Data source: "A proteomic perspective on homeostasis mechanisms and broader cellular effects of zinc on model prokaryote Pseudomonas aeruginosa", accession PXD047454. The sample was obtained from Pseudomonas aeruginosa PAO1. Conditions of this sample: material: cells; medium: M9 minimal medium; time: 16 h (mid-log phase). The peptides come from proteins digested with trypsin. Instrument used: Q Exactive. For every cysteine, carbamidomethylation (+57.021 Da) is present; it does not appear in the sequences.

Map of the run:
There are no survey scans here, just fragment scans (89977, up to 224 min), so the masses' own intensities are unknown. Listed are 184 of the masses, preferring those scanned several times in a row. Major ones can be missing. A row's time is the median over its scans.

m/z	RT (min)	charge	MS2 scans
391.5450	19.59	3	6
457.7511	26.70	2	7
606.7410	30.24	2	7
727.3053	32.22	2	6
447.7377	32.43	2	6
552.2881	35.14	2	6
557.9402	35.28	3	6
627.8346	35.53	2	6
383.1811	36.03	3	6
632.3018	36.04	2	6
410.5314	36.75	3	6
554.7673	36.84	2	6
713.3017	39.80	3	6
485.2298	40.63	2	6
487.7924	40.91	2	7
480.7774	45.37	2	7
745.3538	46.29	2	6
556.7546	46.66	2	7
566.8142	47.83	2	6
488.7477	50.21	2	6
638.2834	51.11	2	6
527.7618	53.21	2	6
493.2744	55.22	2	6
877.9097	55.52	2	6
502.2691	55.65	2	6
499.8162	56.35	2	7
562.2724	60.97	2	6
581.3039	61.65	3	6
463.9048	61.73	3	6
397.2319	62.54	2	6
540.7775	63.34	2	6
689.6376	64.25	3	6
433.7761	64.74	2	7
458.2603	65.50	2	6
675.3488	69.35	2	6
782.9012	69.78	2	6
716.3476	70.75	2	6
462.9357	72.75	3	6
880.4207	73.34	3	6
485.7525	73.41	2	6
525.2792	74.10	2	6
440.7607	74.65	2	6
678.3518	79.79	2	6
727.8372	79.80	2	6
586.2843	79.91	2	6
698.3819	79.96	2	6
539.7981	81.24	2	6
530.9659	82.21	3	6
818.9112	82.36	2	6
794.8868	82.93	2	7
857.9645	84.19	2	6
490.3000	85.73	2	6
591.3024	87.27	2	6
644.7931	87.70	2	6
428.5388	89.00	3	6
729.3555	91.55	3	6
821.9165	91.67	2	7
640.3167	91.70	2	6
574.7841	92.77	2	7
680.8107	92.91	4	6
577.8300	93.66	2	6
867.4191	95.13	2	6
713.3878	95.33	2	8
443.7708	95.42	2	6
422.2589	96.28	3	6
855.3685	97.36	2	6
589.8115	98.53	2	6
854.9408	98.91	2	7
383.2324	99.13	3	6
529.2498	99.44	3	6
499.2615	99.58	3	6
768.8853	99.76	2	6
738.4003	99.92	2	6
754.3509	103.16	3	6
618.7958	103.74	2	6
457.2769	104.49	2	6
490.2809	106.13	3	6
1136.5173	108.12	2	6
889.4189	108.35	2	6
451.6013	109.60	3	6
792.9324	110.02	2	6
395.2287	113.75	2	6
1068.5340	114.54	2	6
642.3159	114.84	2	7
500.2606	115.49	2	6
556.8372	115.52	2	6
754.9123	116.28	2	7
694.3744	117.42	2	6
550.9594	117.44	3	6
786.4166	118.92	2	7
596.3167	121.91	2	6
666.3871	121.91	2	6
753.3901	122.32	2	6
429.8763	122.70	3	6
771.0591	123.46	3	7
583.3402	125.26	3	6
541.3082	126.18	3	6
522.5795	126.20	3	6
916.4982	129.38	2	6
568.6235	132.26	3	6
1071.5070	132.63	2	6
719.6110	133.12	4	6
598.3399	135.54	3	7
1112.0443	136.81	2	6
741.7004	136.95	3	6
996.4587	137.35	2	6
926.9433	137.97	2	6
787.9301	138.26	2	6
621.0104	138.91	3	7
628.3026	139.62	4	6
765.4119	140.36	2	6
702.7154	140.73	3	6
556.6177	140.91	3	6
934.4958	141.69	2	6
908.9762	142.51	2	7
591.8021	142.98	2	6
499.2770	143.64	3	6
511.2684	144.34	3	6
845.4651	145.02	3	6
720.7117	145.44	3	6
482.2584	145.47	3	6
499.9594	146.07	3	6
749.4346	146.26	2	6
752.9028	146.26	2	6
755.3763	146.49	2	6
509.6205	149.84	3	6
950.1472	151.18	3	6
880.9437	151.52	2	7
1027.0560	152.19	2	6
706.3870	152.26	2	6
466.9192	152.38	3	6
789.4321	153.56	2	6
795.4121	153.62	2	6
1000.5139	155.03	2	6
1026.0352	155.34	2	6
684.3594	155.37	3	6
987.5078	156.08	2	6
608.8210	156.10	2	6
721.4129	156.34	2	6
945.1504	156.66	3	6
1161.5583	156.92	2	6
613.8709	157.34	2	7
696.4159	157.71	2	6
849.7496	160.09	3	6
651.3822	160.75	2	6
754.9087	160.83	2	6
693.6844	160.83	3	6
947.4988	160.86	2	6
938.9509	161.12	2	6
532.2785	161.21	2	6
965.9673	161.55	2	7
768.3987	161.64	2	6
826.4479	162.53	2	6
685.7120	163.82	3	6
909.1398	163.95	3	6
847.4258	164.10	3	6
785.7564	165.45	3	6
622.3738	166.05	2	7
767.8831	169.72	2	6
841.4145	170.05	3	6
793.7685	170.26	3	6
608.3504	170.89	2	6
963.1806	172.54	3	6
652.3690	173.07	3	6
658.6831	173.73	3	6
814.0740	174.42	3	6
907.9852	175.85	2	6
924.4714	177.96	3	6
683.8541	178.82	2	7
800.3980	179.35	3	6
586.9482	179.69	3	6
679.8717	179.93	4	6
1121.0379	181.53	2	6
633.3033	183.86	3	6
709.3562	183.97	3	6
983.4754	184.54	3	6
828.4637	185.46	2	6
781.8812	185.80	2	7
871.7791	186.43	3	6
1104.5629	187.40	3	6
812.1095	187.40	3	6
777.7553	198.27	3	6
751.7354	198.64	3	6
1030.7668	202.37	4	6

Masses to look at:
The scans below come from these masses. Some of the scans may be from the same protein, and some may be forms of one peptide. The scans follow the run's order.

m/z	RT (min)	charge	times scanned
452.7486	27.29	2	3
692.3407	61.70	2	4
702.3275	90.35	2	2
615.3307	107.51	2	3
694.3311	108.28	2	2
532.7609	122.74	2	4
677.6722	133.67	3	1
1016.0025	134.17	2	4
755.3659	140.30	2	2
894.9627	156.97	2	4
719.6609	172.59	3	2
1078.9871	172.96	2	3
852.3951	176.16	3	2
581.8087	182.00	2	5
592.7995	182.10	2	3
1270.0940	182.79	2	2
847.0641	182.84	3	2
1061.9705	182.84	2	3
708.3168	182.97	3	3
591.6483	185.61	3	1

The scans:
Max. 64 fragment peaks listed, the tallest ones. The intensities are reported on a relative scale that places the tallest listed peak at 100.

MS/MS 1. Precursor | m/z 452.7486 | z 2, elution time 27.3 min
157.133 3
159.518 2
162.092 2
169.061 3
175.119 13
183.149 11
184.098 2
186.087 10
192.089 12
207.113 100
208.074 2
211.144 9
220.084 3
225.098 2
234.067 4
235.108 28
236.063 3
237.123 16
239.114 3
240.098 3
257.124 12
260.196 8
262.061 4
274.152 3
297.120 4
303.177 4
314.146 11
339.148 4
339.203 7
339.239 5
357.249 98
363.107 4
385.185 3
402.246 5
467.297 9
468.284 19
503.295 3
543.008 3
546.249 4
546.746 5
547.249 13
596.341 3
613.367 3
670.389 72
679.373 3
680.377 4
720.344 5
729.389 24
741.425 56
Proposed peptide: YAGQQPLK (confident)
Source protein: Adenosylhomocysteinase (ahcY, Q9I685)
Annotated peaks: {"183.15": "int. PL-CO", "186.09": "int. GQ", "207.11": "a2+", "211.14": "int. PL", "235.11": "b2+", "257.12": "int. QQ", "260.20": "y2+", "314.15": "int. GQQ", "339.20": "int. QPL", "339.24": "y3-H2O+", "357.25": "y3+", "385.19": "int. AGQQ", "467.30": "y4-H2O+", "468.28": "y4-NH3+", "596.34": "y5-NH3+", "613.37": "y5+", "670.39": "y6+", "741.43": "y7+"}

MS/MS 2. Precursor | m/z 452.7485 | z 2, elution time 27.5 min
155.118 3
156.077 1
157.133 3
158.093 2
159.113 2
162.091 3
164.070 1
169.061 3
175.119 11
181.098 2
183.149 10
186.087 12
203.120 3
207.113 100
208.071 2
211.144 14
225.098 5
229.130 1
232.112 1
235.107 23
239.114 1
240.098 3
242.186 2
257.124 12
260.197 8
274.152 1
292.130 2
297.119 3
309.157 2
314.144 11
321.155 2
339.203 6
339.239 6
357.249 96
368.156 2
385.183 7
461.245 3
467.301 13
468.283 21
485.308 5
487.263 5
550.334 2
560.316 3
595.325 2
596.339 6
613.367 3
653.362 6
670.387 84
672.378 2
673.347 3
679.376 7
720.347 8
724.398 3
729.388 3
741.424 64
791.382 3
Same precursor as scan 1 and at about the same time. Shared peaks include that scan's b2+, y2+, y3+, y5+, y6+ and y7+.
Proposed peptide: YAGQQPLK (confident)
Source protein: Adenosylhomocysteinase (ahcY, Q9I685)
Annotated peaks: {"158.09": "int. GQ-CO", "183.15": "int. PL-CO", "186.09": "int. GQ", "207.11": "a2+", "211.14": "int. PL", "229.13": "int. QQ-CO", "235.11": "b2+", "242.19": "y2-H2O+", "257.12": "int. QQ", "260.20": "y2+", "292.13": "b3+", "314.14": "int. GQQ", "339.20": "int. QPL", "339.24": "y3-H2O+", "357.25": "y3+", "385.18": "int. AGQQ", "467.30": "y4-H2O+", "468.28": "y4-NH3+", "485.31": "y4+", "596.34": "y5-NH3+", "613.37": "y5+", "653.36": "y6-NH3+", "670.39": "y6+", "724.40": "y7-NH3+", "741.42": "y7+"}

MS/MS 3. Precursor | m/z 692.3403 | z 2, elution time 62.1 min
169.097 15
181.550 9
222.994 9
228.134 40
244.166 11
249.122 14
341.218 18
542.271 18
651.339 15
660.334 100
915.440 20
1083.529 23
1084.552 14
Proposed peptide: LNIDENQDTPPK (fairly confident)
Source protein: Thioredoxin (trxA, Q9X2T1)
Annotated peaks: {"228.13": "b2+", "244.17": "y2+", "341.22": "b3+"}

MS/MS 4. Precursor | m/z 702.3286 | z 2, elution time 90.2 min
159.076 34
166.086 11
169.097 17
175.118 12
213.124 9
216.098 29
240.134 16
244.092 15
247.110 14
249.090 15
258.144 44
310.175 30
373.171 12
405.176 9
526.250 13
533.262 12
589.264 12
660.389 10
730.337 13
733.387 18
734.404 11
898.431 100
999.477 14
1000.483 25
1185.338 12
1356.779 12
Proposed peptide: SAVM[Oxidation]TPAGFTDYK (confident)
Source protein: Adenosylhomocysteinase (ahcY, Q9I685)
Annotated peaks: {"159.08": "b2+", "169.10": "int. PA", "240.13": "b3-H2O+", "247.11": "int. VM[Oxidation]", "249.09": "int. M[Oxidation]T", "258.14": "b3+", "310.18": "y2+", "405.18": "b4+", "526.25": "y4+", "589.26": "int. PAGFTD", "730.34": "y6+", "898.43": "y8+", "999.48": "y9+"}

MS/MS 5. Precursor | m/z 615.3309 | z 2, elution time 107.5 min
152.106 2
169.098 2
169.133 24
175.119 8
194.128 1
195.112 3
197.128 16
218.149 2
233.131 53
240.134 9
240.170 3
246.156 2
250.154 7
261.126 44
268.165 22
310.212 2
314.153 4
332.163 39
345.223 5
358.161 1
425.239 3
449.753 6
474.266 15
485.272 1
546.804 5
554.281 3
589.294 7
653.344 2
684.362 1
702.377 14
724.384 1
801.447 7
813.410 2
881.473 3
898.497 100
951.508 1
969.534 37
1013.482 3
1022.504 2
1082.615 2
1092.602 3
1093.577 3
Proposed peptide: M[Oxidation]IAPVLDEVAR (confident)
Source protein: Thioredoxin (trxA, Q9X2T1)
Annotated peaks: {"169.10": "int. AP", "175.12": "y1+", "197.13": "b2-CH4SO+", "233.13": "a2+", "246.16": "y2+", "261.13": "b2+", "268.17": "b3-CH4SO+", "310.21": "int. PVL", "314.15": "b3-H2O+", "332.16": "b3+", "345.22": "y3+", "358.16": "int. LDE", "425.24": "int. PVLD", "449.75": "y8++", "474.27": "y4+", "485.27": "y9++", "554.28": "int. PVLDE", "589.29": "y5+", "653.34": "int. PVLDEV", "684.36": "y6-H2O+", "702.38": "y6+", "801.45": "y7+", "881.47": "y8-NH3+", "898.50": "y8+", "969.53": "y9+", "1082.62": "y10+"}

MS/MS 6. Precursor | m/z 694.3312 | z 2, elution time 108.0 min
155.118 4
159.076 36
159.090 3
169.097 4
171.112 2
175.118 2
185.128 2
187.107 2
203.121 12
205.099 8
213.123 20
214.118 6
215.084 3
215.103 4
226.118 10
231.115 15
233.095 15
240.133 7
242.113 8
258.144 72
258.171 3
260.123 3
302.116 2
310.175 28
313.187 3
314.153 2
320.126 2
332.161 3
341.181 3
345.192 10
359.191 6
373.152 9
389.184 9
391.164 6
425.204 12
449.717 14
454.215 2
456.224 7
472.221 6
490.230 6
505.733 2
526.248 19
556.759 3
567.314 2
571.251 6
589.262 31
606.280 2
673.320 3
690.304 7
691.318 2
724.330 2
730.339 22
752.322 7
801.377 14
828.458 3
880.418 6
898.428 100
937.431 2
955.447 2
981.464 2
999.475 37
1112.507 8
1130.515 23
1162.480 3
Against scan 4, this peptide measures about 15.99 Da lighter. Recurring here: scan 4's b2+, b3+, y2+, y4+, y6+, y8+ and y9+. Shifted by that mass: scan 4's b4+ to 389.18.
Proposed peptide: SAVMTPAGFTDYK (confident)
Source protein: Adenosylhomocysteinase (ahcY, Q9I685)
Annotated peaks: {"159.08": "b2+", "169.10": "int. PA", "171.11": "int. AV", "203.12": "int. VM-CO", "205.10": "int. MT-CO", "215.08": "int. MT-H2O", "226.12": "int. PAG", "231.12": "int. VM", "233.10": "int. MT", "240.13": "b3-H2O+", "258.14": "b3+", "310.18": "y2+", "314.15": "int. VMT-H2O", "332.16": "int. VMT", "389.18": "b4+", "425.20": "y3+", "449.72": "y8++", "472.22": "b5-H2O+", "490.23": "b5+", "526.25": "y4+", "556.76": "y10-H2O++", "589.26": "int. PAGFTD", "673.32": "y5+", "730.34": "y6+", "801.38": "y7+", "880.42": "y8-H2O+", "898.43": "y8+", "981.46": "y9-H2O+", "999.48": "y9+", "1112.51": "y10-H2O+", "1130.52": "y10+"}

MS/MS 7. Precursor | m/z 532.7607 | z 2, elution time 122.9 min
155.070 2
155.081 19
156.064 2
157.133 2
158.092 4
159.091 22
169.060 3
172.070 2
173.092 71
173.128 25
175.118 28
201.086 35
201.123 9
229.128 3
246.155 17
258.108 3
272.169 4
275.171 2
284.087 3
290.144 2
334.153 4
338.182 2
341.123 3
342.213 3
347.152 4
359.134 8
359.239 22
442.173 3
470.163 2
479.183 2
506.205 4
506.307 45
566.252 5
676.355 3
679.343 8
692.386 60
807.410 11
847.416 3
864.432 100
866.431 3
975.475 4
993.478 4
Proposed peptide: AEGDWFIAR (leaning) / AEGDWFLAR (doubtful)
Source protein: Aminomethyltransferase (gcvT, Q9HTX5)
Annotated peaks (best match): {"158.09": "y1-NH3+", "159.09": "immonium W", "173.09": "a2+", "175.12": "y1+", "201.09": "b2+", "229.13": "y2-NH3+", "246.16": "y2+", "258.11": "b3+", "334.15": "int. WF", "338.18": "y5-NH3++", "342.21": "y3-NH3+", "359.13": "int. GDW", "359.24": "y3+", "506.21": "int. GDWF", "506.31": "y4+", "692.39": "y5+", "807.41": "y6+", "864.43": "y7+", "993.48": "y8+"}

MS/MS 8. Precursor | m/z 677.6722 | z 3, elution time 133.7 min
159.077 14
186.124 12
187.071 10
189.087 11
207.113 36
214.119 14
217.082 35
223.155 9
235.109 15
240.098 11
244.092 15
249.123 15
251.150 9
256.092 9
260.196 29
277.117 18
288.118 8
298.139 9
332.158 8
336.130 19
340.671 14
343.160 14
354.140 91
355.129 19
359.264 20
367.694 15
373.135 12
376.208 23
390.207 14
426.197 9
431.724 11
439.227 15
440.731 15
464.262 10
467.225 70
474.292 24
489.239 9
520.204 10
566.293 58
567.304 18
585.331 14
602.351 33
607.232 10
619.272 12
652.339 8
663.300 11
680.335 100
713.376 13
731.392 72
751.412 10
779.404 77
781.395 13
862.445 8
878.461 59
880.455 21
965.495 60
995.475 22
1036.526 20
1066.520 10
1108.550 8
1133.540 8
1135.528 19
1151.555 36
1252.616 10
Proposed peptide: SEHIVNVTDASFEQDVLK (confident)
Source protein: Thioredoxin (trxA, Q9X2T1)
Annotated peaks: {"159.08": "int. AS", "186.12": "int. VN-CO", "187.07": "int. DA", "189.09": "a2+", "207.11": "int. SF-CO", "214.12": "int. VN", "217.08": "b2+", "223.16": "int. HI-CO", "235.11": "int. SF", "244.09": "int. QD", "249.12": "int. FE-CO", "251.15": "int. HI", "260.20": "y2+", "277.12": "int. FE", "288.12": "int. TDA", "332.16": "b6-NH3++", "336.13": "b3-H2O+", "340.67": "b6++", "343.16": "int. QDV", "354.14": "b3+", "359.26": "y3+", "373.14": "int. EQD", "390.21": "b7++", "431.72": "b8-H2O++", "439.23": "a4+", "440.73": "b8++", "464.26": "int. HIVN", "467.23": "b4+", "474.29": "y4+", "489.24": "b9-H2O++", "520.20": "int. FEQD", "566.29": "b5+", "602.35": "y5+", "652.34": "a6+", "680.34": "b6+", "713.38": "y6-H2O+", "731.39": "y6+", "751.41": "a7+", "779.40": "b7+", "862.45": "b8-H2O+", "878.46": "y7+", "880.46": "b8+", "965.50": "y8+", "995.48": "b9+", "1036.53": "y9+", "1066.52": "b10+", "1133.54": "y10-H2O+", "1135.53": "b11-H2O+", "1151.56": "y10+"}

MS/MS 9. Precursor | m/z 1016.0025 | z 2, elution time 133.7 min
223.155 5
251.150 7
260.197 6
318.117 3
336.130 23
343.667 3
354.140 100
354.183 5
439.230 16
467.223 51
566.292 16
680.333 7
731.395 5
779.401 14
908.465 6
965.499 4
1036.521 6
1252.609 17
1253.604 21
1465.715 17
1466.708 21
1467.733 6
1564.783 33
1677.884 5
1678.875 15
The same neutral mass as scan 8, in a different charge state and at about the same time. Shared peaks include that scan's b4+, b5+, b6+, b7+, y2+, y6+, y8+ and y9+.
Proposed peptide: SEHIVNVTDASFEQDVLK (confident)
Source protein: Thioredoxin (trxA, Q9X2T1)
Annotated peaks: {"223.16": "int. HI-CO", "251.15": "int. HI", "260.20": "y2+", "336.13": "b3-H2O+", "354.14": "b3+", "439.23": "a4+", "467.22": "b4+", "566.29": "b5+", "680.33": "b6+", "731.40": "y6+", "779.40": "b7+", "965.50": "y8+", "1036.52": "y9+", "1252.61": "y11+", "1253.60": "y11+ M+1", "1465.72": "y13+", "1466.71": "y13+ M+1", "1564.78": "y14+", "1677.88": "y15+"}

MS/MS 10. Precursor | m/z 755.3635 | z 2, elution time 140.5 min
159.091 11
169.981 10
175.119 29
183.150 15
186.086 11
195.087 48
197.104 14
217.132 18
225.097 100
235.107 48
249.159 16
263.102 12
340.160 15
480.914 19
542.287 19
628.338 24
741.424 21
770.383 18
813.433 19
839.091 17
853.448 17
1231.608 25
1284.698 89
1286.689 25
Proposed peptide: no peptide assigned

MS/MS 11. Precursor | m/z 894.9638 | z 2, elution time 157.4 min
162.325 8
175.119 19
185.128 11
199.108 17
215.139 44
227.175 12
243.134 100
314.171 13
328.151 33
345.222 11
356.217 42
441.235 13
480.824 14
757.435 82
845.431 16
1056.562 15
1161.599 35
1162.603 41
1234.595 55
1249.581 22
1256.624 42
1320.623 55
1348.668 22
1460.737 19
Proposed peptide: ELIIAESEM[Oxidation]PALMGLR (fairly confident)
Source protein: Adenosylhomocysteinase (ahcY, Q9I685)
Annotated peaks: {"175.12": "y1+", "185.13": "int. IA", "215.14": "a2+", "227.18": "int. LI", "243.13": "b2+", "314.17": "int. IAE", "345.22": "y3+", "356.22": "b3+", "757.44": "y7+", "1249.58": "y11+", "1256.62": "y12-CH4SO+", "1320.62": "y12+"}

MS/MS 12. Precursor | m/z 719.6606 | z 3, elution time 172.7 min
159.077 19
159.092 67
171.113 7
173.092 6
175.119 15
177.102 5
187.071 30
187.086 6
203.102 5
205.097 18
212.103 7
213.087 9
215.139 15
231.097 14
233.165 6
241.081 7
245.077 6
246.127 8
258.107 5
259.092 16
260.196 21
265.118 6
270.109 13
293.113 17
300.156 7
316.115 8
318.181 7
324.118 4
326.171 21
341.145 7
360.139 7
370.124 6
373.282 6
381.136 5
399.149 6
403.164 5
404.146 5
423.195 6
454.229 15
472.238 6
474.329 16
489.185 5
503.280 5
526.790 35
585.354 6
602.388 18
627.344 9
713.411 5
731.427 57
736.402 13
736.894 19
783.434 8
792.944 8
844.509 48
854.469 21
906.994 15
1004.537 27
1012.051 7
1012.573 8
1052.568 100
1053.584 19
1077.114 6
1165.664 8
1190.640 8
Proposed peptide: GETEEEYEWCIEQTILK (confident)
Source protein: Adenosylhomocysteinase (ahcY, Q9I685)
Annotated peaks: {"159.08": "a2+", "159.09": "immonium W", "187.07": "b2+", "260.20": "y2+", "270.11": "b3-H2O+", "360.14": "int. ETE", "373.28": "y3+", "399.15": "b4-H2O+", "403.16": "int. CIE", "472.24": "int. IEQT", "474.33": "y4+", "489.19": "int. ETEE", "585.35": "y5-NH3+", "602.39": "y5+", "713.41": "y6-H2O+", "731.43": "y6+", "844.51": "y7+", "1004.54": "y8+", "1190.64": "y9+"}

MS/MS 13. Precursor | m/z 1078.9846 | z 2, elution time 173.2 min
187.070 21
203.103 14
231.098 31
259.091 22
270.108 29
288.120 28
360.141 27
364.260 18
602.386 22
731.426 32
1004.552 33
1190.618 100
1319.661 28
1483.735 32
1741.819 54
The same neutral mass as scan 12, in a different charge state. Shared peaks include that scan's b2+, y5+, y6+ and y9+.
Proposed peptide: GETEEEYEWCIEQTILK (fairly confident)
Source protein: Adenosylhomocysteinase (ahcY, Q9I685)
Annotated peaks: {"187.07": "b2+", "203.10": "int. ET-CO", "231.10": "int. ET", "259.09": "int. EE", "270.11": "b3-H2O+", "288.12": "b3+", "360.14": "int. ETE", "602.39": "y5+", "731.43": "y6+", "1190.62": "y9+", "1319.66": "y10+"}

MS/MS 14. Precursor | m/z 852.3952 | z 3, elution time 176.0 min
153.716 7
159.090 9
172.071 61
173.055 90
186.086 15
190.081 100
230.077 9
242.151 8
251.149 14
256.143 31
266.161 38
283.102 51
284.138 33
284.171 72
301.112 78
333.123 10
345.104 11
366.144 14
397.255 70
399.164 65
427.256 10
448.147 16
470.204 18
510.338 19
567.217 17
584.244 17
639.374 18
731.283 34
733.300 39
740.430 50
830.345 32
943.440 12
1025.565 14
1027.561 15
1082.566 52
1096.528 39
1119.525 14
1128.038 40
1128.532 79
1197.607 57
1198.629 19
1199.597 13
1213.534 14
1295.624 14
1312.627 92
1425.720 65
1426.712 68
Proposed peptide: DGQPWDANM[Oxidation]VLDDGGDLTEILHK (confident)
Source protein: Adenosylhomocysteinase (ahcY, Q9I685)
Annotated peaks: {"159.09": "immonium W", "173.06": "b2+", "186.09": "int. GQ", "230.08": "int. DGG", "251.15": "int. LH", "256.14": "int. PW-CO", "266.16": "y2-H2O+", "283.10": "b3-H2O+", "284.14": "int. PW", "284.17": "y2+", "301.11": "b3+", "333.12": "int. ANM[Oxidation]", "345.10": "int. DDGG", "397.26": "y3+", "399.16": "int. PWD", "427.26": "y7++", "448.15": "int. DANM[Oxidation]", "470.20": "int. PWDA", "510.34": "y4+", "567.22": "b5-NH3+", "584.24": "b5+", "639.37": "y5+", "731.28": "int. PWDANM[Oxidation]", "740.43": "y6+", "1025.57": "y9+", "1082.57": "y10+", "1119.53": "y20-NH3++", "1128.04": "y20++", "1128.53": "y20++ M+1", "1197.61": "y11+", "1295.62": "y12-NH3+", "1312.63": "y12+", "1425.72": "y13+", "1426.71": "y13+ M+1"}

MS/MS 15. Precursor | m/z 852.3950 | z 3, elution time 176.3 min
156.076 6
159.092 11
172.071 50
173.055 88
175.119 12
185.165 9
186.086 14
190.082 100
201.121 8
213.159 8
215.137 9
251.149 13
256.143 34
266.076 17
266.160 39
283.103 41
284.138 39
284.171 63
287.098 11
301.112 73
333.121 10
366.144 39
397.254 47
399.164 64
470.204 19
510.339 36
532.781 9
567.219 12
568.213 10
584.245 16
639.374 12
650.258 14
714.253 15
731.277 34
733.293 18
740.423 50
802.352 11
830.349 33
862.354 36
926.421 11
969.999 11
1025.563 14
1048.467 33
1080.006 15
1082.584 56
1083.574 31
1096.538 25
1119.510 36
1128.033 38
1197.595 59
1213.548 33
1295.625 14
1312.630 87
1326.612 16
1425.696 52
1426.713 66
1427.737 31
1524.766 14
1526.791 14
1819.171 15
Same precursor as scan 14 and at about the same time. Shared peaks include that scan's y5+, y6+, y9+, y10+, y11+, y12+, y13+ and y20++.
Proposed peptide: DGQPWDANM[Oxidation]VLDDGGDLTEILHK (confident)
Source protein: Adenosylhomocysteinase (ahcY, Q9I685)
Annotated peaks: {"159.09": "immonium W", "173.06": "b2+", "185.17": "int. VL-CO", "186.09": "int. GQ", "213.16": "int. VL", "215.14": "int. LT", "251.15": "int. LH", "256.14": "int. PW-CO", "266.16": "y2-H2O+", "283.10": "b3-H2O+", "284.14": "int. PW", "284.17": "y2+", "301.11": "b3+", "333.12": "int. ANM[Oxidation]", "397.25": "y3+", "399.16": "int. PWD", "470.20": "int. PWDA", "510.34": "y4+", "532.78": "y10-H2O++", "567.22": "b5-NH3+", "584.25": "b5+", "639.37": "y5+", "731.28": "int. PWDANM[Oxidation]", "740.42": "y6+", "1025.56": "y9+", "1082.58": "y10+", "1119.51": "y20-NH3++", "1128.03": "y20++", "1197.60": "y11+", "1295.63": "y12-NH3+", "1312.63": "y12+", "1425.70": "y13+", "1524.77": "y14+"}

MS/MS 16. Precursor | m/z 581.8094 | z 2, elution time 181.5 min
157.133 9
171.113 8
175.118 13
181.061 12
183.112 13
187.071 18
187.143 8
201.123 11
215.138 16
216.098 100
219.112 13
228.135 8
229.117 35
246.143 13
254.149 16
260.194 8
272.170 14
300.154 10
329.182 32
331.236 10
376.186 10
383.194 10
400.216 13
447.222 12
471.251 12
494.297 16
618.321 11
Proposed peptide: SQLAAFLDANI (confident)
Source protein: Thioredoxin (trxA, Q9X2T1)
Annotated peaks: {"187.07": "int. DA", "216.10": "b2+", "219.11": "int. AF", "229.12": "y2-NH3+", "246.14": "y2+", "300.15": "y3-NH3+", "329.18": "b3+", "376.19": "int. FLD", "383.19": "b4-NH3+", "400.22": "b4+", "447.22": "int. AFLD", "471.25": "b5+", "618.32": "b6+"}

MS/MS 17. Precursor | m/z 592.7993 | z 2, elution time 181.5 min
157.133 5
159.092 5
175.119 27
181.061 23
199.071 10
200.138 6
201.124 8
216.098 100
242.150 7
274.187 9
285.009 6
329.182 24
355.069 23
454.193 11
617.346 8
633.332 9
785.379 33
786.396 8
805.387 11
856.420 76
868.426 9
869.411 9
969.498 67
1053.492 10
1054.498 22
Proposed peptide: SQLAAFLDANI + a sodium ion in place of a proton (+21.982 Da) (site open) (fairly confident)
Source protein: Thioredoxin (trxA, Q9X2T1)
Annotated peaks: {"199.07": "b2-NH3+", "216.10": "b2+", "242.15": "int. QL", "329.18": "b3+", "454.19": "y4+", "785.38": "y7+", "856.42": "y8+", "868.43": "b8+", "969.50": "y9+", "1053.49": "b10+"}

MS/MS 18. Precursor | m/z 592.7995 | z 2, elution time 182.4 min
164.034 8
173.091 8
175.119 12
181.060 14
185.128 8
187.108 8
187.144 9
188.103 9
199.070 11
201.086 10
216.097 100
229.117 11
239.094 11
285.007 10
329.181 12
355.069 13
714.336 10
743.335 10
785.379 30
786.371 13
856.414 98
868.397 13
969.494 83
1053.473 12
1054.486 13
Proposed peptide: SQLAAFLDANI plus a sodium ion in place of a proton (+21.982 Da), site not determined (tentative)
Source protein: Thioredoxin (trxA, Q9X2T1), if the peptide is right
Annotated peaks: {"185.13": "int. LA", "188.10": "a2+", "199.07": "b2-NH3+", "216.10": "b2+", "229.12": "y2-NH3+", "329.18": "b3+", "714.34": "y6+", "785.38": "y7+", "856.41": "y8+", "969.49": "y9+"}

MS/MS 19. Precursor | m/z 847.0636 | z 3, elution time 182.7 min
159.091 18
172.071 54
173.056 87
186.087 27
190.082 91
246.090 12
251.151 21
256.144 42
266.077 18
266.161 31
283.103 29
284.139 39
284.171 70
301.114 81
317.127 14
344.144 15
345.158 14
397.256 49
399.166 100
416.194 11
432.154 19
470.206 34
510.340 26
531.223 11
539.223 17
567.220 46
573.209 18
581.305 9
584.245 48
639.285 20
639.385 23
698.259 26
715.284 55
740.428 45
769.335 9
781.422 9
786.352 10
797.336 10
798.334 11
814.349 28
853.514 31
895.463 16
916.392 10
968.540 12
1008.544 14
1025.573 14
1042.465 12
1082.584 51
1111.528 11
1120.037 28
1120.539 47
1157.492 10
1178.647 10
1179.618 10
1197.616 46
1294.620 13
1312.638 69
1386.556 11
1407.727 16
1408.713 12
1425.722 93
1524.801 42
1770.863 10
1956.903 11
Compared with scan 15, the neutral mass is about 15.99 Da lighter. Recurring here: scan 15's y3+, y4+, y5+, y6+, y10+, y11+, y12+ and y13+. Shifted by that mass, divided by the ion's charge: that scan's y20++ to 1120.04.
Proposed peptide: DGQPWDANMVLDDGGDLTEILHK (confident)
Source protein: Adenosylhomocysteinase (ahcY, Q9I685)
Annotated peaks: {"159.09": "immonium W", "173.06": "b2+", "186.09": "int. GQ", "246.09": "int. NM", "251.15": "int. LH", "256.14": "int. PW-CO", "266.16": "y2-H2O+", "283.10": "b3-H2O+", "284.14": "int. PW", "284.17": "y2+", "301.11": "b3+", "317.13": "int. ANM", "344.14": "int. LDD", "345.16": "int. NMV", "397.26": "y3+", "399.17": "int. PWD", "416.19": "int. ANMV", "432.15": "int. DANM", "470.21": "int. PWDA", "510.34": "y4+", "567.22": "b5-NH3+", "584.25": "b5+", "639.39": "y5+", "715.28": "int. PWDANM", "740.43": "y6+", "853.51": "y7+", "968.54": "y8+", "1008.54": "y9-NH3+", "1082.58": "y10+", "1111.53": "y20-NH3++", "1120.04": "y20++", "1120.54": "y20++ M+1", "1197.62": "y11+", "1294.62": "y12-H2O+", "1312.64": "y12+", "1425.72": "y13+", "1524.80": "y14+"}

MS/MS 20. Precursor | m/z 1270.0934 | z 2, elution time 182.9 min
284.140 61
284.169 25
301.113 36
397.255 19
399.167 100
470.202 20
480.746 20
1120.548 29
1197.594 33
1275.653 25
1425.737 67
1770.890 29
Same neutral mass as scan 19, in a different charge state and at about the same time. Shared peaks include that scan's b3+, y2+, y3+, y11+ and y13+.
Proposed peptide: DGQPWDANMVLDDGGDLTEILHK (tentative)
Source protein: Adenosylhomocysteinase (ahcY, Q9I685), if the peptide is right
Annotated peaks: {"284.17": "y2+", "301.11": "b3+", "397.26": "y3+", "399.17": "int. PWD", "470.20": "int. PWDA", "1197.59": "y11+", "1425.74": "y13+"}

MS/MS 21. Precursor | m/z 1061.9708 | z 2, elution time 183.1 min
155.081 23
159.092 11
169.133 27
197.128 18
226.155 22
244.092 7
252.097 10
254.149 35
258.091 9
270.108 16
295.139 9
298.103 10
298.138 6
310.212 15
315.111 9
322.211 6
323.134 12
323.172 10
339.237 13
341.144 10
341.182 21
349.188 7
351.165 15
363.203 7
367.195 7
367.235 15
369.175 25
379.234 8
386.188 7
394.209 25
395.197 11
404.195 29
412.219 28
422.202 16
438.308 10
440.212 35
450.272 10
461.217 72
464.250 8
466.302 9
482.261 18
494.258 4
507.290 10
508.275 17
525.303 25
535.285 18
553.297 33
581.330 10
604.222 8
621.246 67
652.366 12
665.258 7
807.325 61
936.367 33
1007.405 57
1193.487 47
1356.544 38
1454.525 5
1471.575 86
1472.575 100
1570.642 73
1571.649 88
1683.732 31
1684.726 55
Proposed peptide: ADGPVLVDYWAEWCGPCK (confident)
Source protein: Thioredoxin (trxA, Q9X2T1)
Annotated peaks: {"155.08": "int. GP", "159.09": "immonium W", "169.13": "int. PV-CO", "197.13": "int. PV", "244.09": "b3+", "254.15": "int. GPV", "258.09": "int. PC", "270.11": "int. DGP", "310.21": "int. PVL", "315.11": "int. CGP", "323.13": "b4-H2O+", "341.14": "b4+", "367.24": "int. GPVL", "369.18": "int. DGPV", "386.19": "y3-H2O+", "404.20": "y3+", "412.22": "a5+", "422.20": "b5-H2O+", "440.21": "b5+", "461.22": "y4+", "525.30": "a6+", "535.29": "b6-H2O+", "553.30": "b6+", "604.22": "y5-NH3+", "621.25": "y5+", "652.37": "b7+", "807.33": "y6+", "936.37": "y7+", "1007.41": "y8+", "1193.49": "y9+", "1356.54": "y10+", "1471.58": "y11+", "1472.58": "y11+ M+1", "1570.64": "y12+", "1571.65": "y12+ M+1", "1683.73": "y13+", "1684.73": "y13+ M+1"}

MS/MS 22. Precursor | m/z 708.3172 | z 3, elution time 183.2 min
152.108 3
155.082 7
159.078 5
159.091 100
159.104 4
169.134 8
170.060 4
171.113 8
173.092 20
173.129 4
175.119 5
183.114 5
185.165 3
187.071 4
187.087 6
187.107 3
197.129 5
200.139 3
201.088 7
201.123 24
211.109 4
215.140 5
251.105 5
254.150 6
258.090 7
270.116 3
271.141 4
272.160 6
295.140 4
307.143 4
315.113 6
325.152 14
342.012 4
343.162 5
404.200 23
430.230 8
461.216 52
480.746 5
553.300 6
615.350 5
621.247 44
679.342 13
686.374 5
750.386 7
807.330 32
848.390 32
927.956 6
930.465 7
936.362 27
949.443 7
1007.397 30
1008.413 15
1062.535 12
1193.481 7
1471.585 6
Same neutral mass as scan 21, at another charge and at about the same time. Shared peaks include scan 21's y3+, y4+, y5+, y6+, y7+, y8+, y9+ and y11+.
Proposed peptide: ADGPVLVDYWAEWCGPCK (confident)
Source protein: Thioredoxin (trxA, Q9X2T1)
Annotated peaks: {"155.08": "int. GP", "159.08": "a2+", "159.09": "immonium W", "169.13": "int. PV-CO", "173.09": "int. AE-CO", "187.07": "b2+", "197.13": "int. PV", "201.09": "int. AE", "254.15": "int. GPV", "258.09": "int. PC", "307.14": "y2+", "315.11": "int. CGP", "404.20": "y3+", "461.22": "y4+", "553.30": "b6+", "621.25": "y5+", "807.33": "y6+", "930.47": "b9+", "936.36": "y7+", "1007.40": "y8+", "1193.48": "y9+", "1471.59": "y11+"}

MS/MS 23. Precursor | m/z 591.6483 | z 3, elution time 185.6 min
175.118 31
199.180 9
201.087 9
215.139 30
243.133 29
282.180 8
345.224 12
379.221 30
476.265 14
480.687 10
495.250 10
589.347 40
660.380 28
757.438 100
Against scan 11, the neutral mass is about 15.99 Da lighter. The peaks in common include that scan's b2+, y1+, y3+ and y7+.
Proposed peptide: ELIIAESEMPALMGLR (fairly confident)
Source protein: Adenosylhomocysteinase (ahcY, Q9I685)
Annotated peaks: {"175.12": "y1+", "201.09": "int. AE", "215.14": "a2+", "243.13": "b2+", "282.18": "int. PAL", "345.22": "y3+", "379.22": "y7++", "476.27": "y4+", "589.35": "y5+", "660.38": "y6+", "757.44": "y7+"}

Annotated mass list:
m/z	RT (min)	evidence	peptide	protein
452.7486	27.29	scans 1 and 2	YAGQQPLK	ahcY
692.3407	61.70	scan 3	LNIDENQDTPPK	trxA
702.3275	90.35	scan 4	SAVM[Oxidation]TPAGFTDYK	ahcY
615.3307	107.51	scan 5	M[Oxidation]IAPVLDEVAR	trxA
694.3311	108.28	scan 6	SAVMTPAGFTDYK	ahcY
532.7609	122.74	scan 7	AEGDWFIAR (I or L uncertain)	gcvT
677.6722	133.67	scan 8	SEHIVNVTDASFEQDVLK	trxA
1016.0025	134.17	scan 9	SEHIVNVTDASFEQDVLK	trxA
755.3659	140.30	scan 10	unassigned	-
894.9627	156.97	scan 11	ELIIAESEM[Oxidation]PALMGLR	ahcY
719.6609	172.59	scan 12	GETEEEYEWCIEQTILK	ahcY
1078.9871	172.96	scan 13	GETEEEYEWCIEQTILK	ahcY
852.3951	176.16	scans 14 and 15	DGQPWDANM[Oxidation]VLDDGGDLTEILHK	ahcY
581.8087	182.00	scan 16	SQLAAFLDANI	trxA
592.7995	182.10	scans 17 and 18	SQLAAFLDANI with a sodium ion in place of a proton (+21.982 Da); the site is not settled	trxA
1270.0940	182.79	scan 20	DGQPWDANMVLDDGGDLTEILHK (uncertain)	ahcY, if the peptide is right
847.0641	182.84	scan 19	DGQPWDANMVLDDGGDLTEILHK	ahcY
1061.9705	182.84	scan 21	ADGPVLVDYWAEWCGPCK	trxA
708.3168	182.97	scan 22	ADGPVLVDYWAEWCGPCK	trxA
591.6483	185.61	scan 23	ELIIAESEMPALMGLR	ahcY

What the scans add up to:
- Scans 1, 2, 4, 6, 11, 12, 13, 14, 15, 19 and 23: 5 peptides of Adenosylhomocysteinase (ahcY, Q9I685). These scans cover residues 2-14, 27-42, 45-52 and 110-149 of its 469 residues. Scan 20 may belong here too.
- Scans 3, 5, 8, 9, 16, 17, 21 and 22: 5 peptides of Thioredoxin (trxA, Q9X2T1). These scans cover residues 2-48, 59-70 and 98-108 of its 108 residues. Scan 18 may belong here too.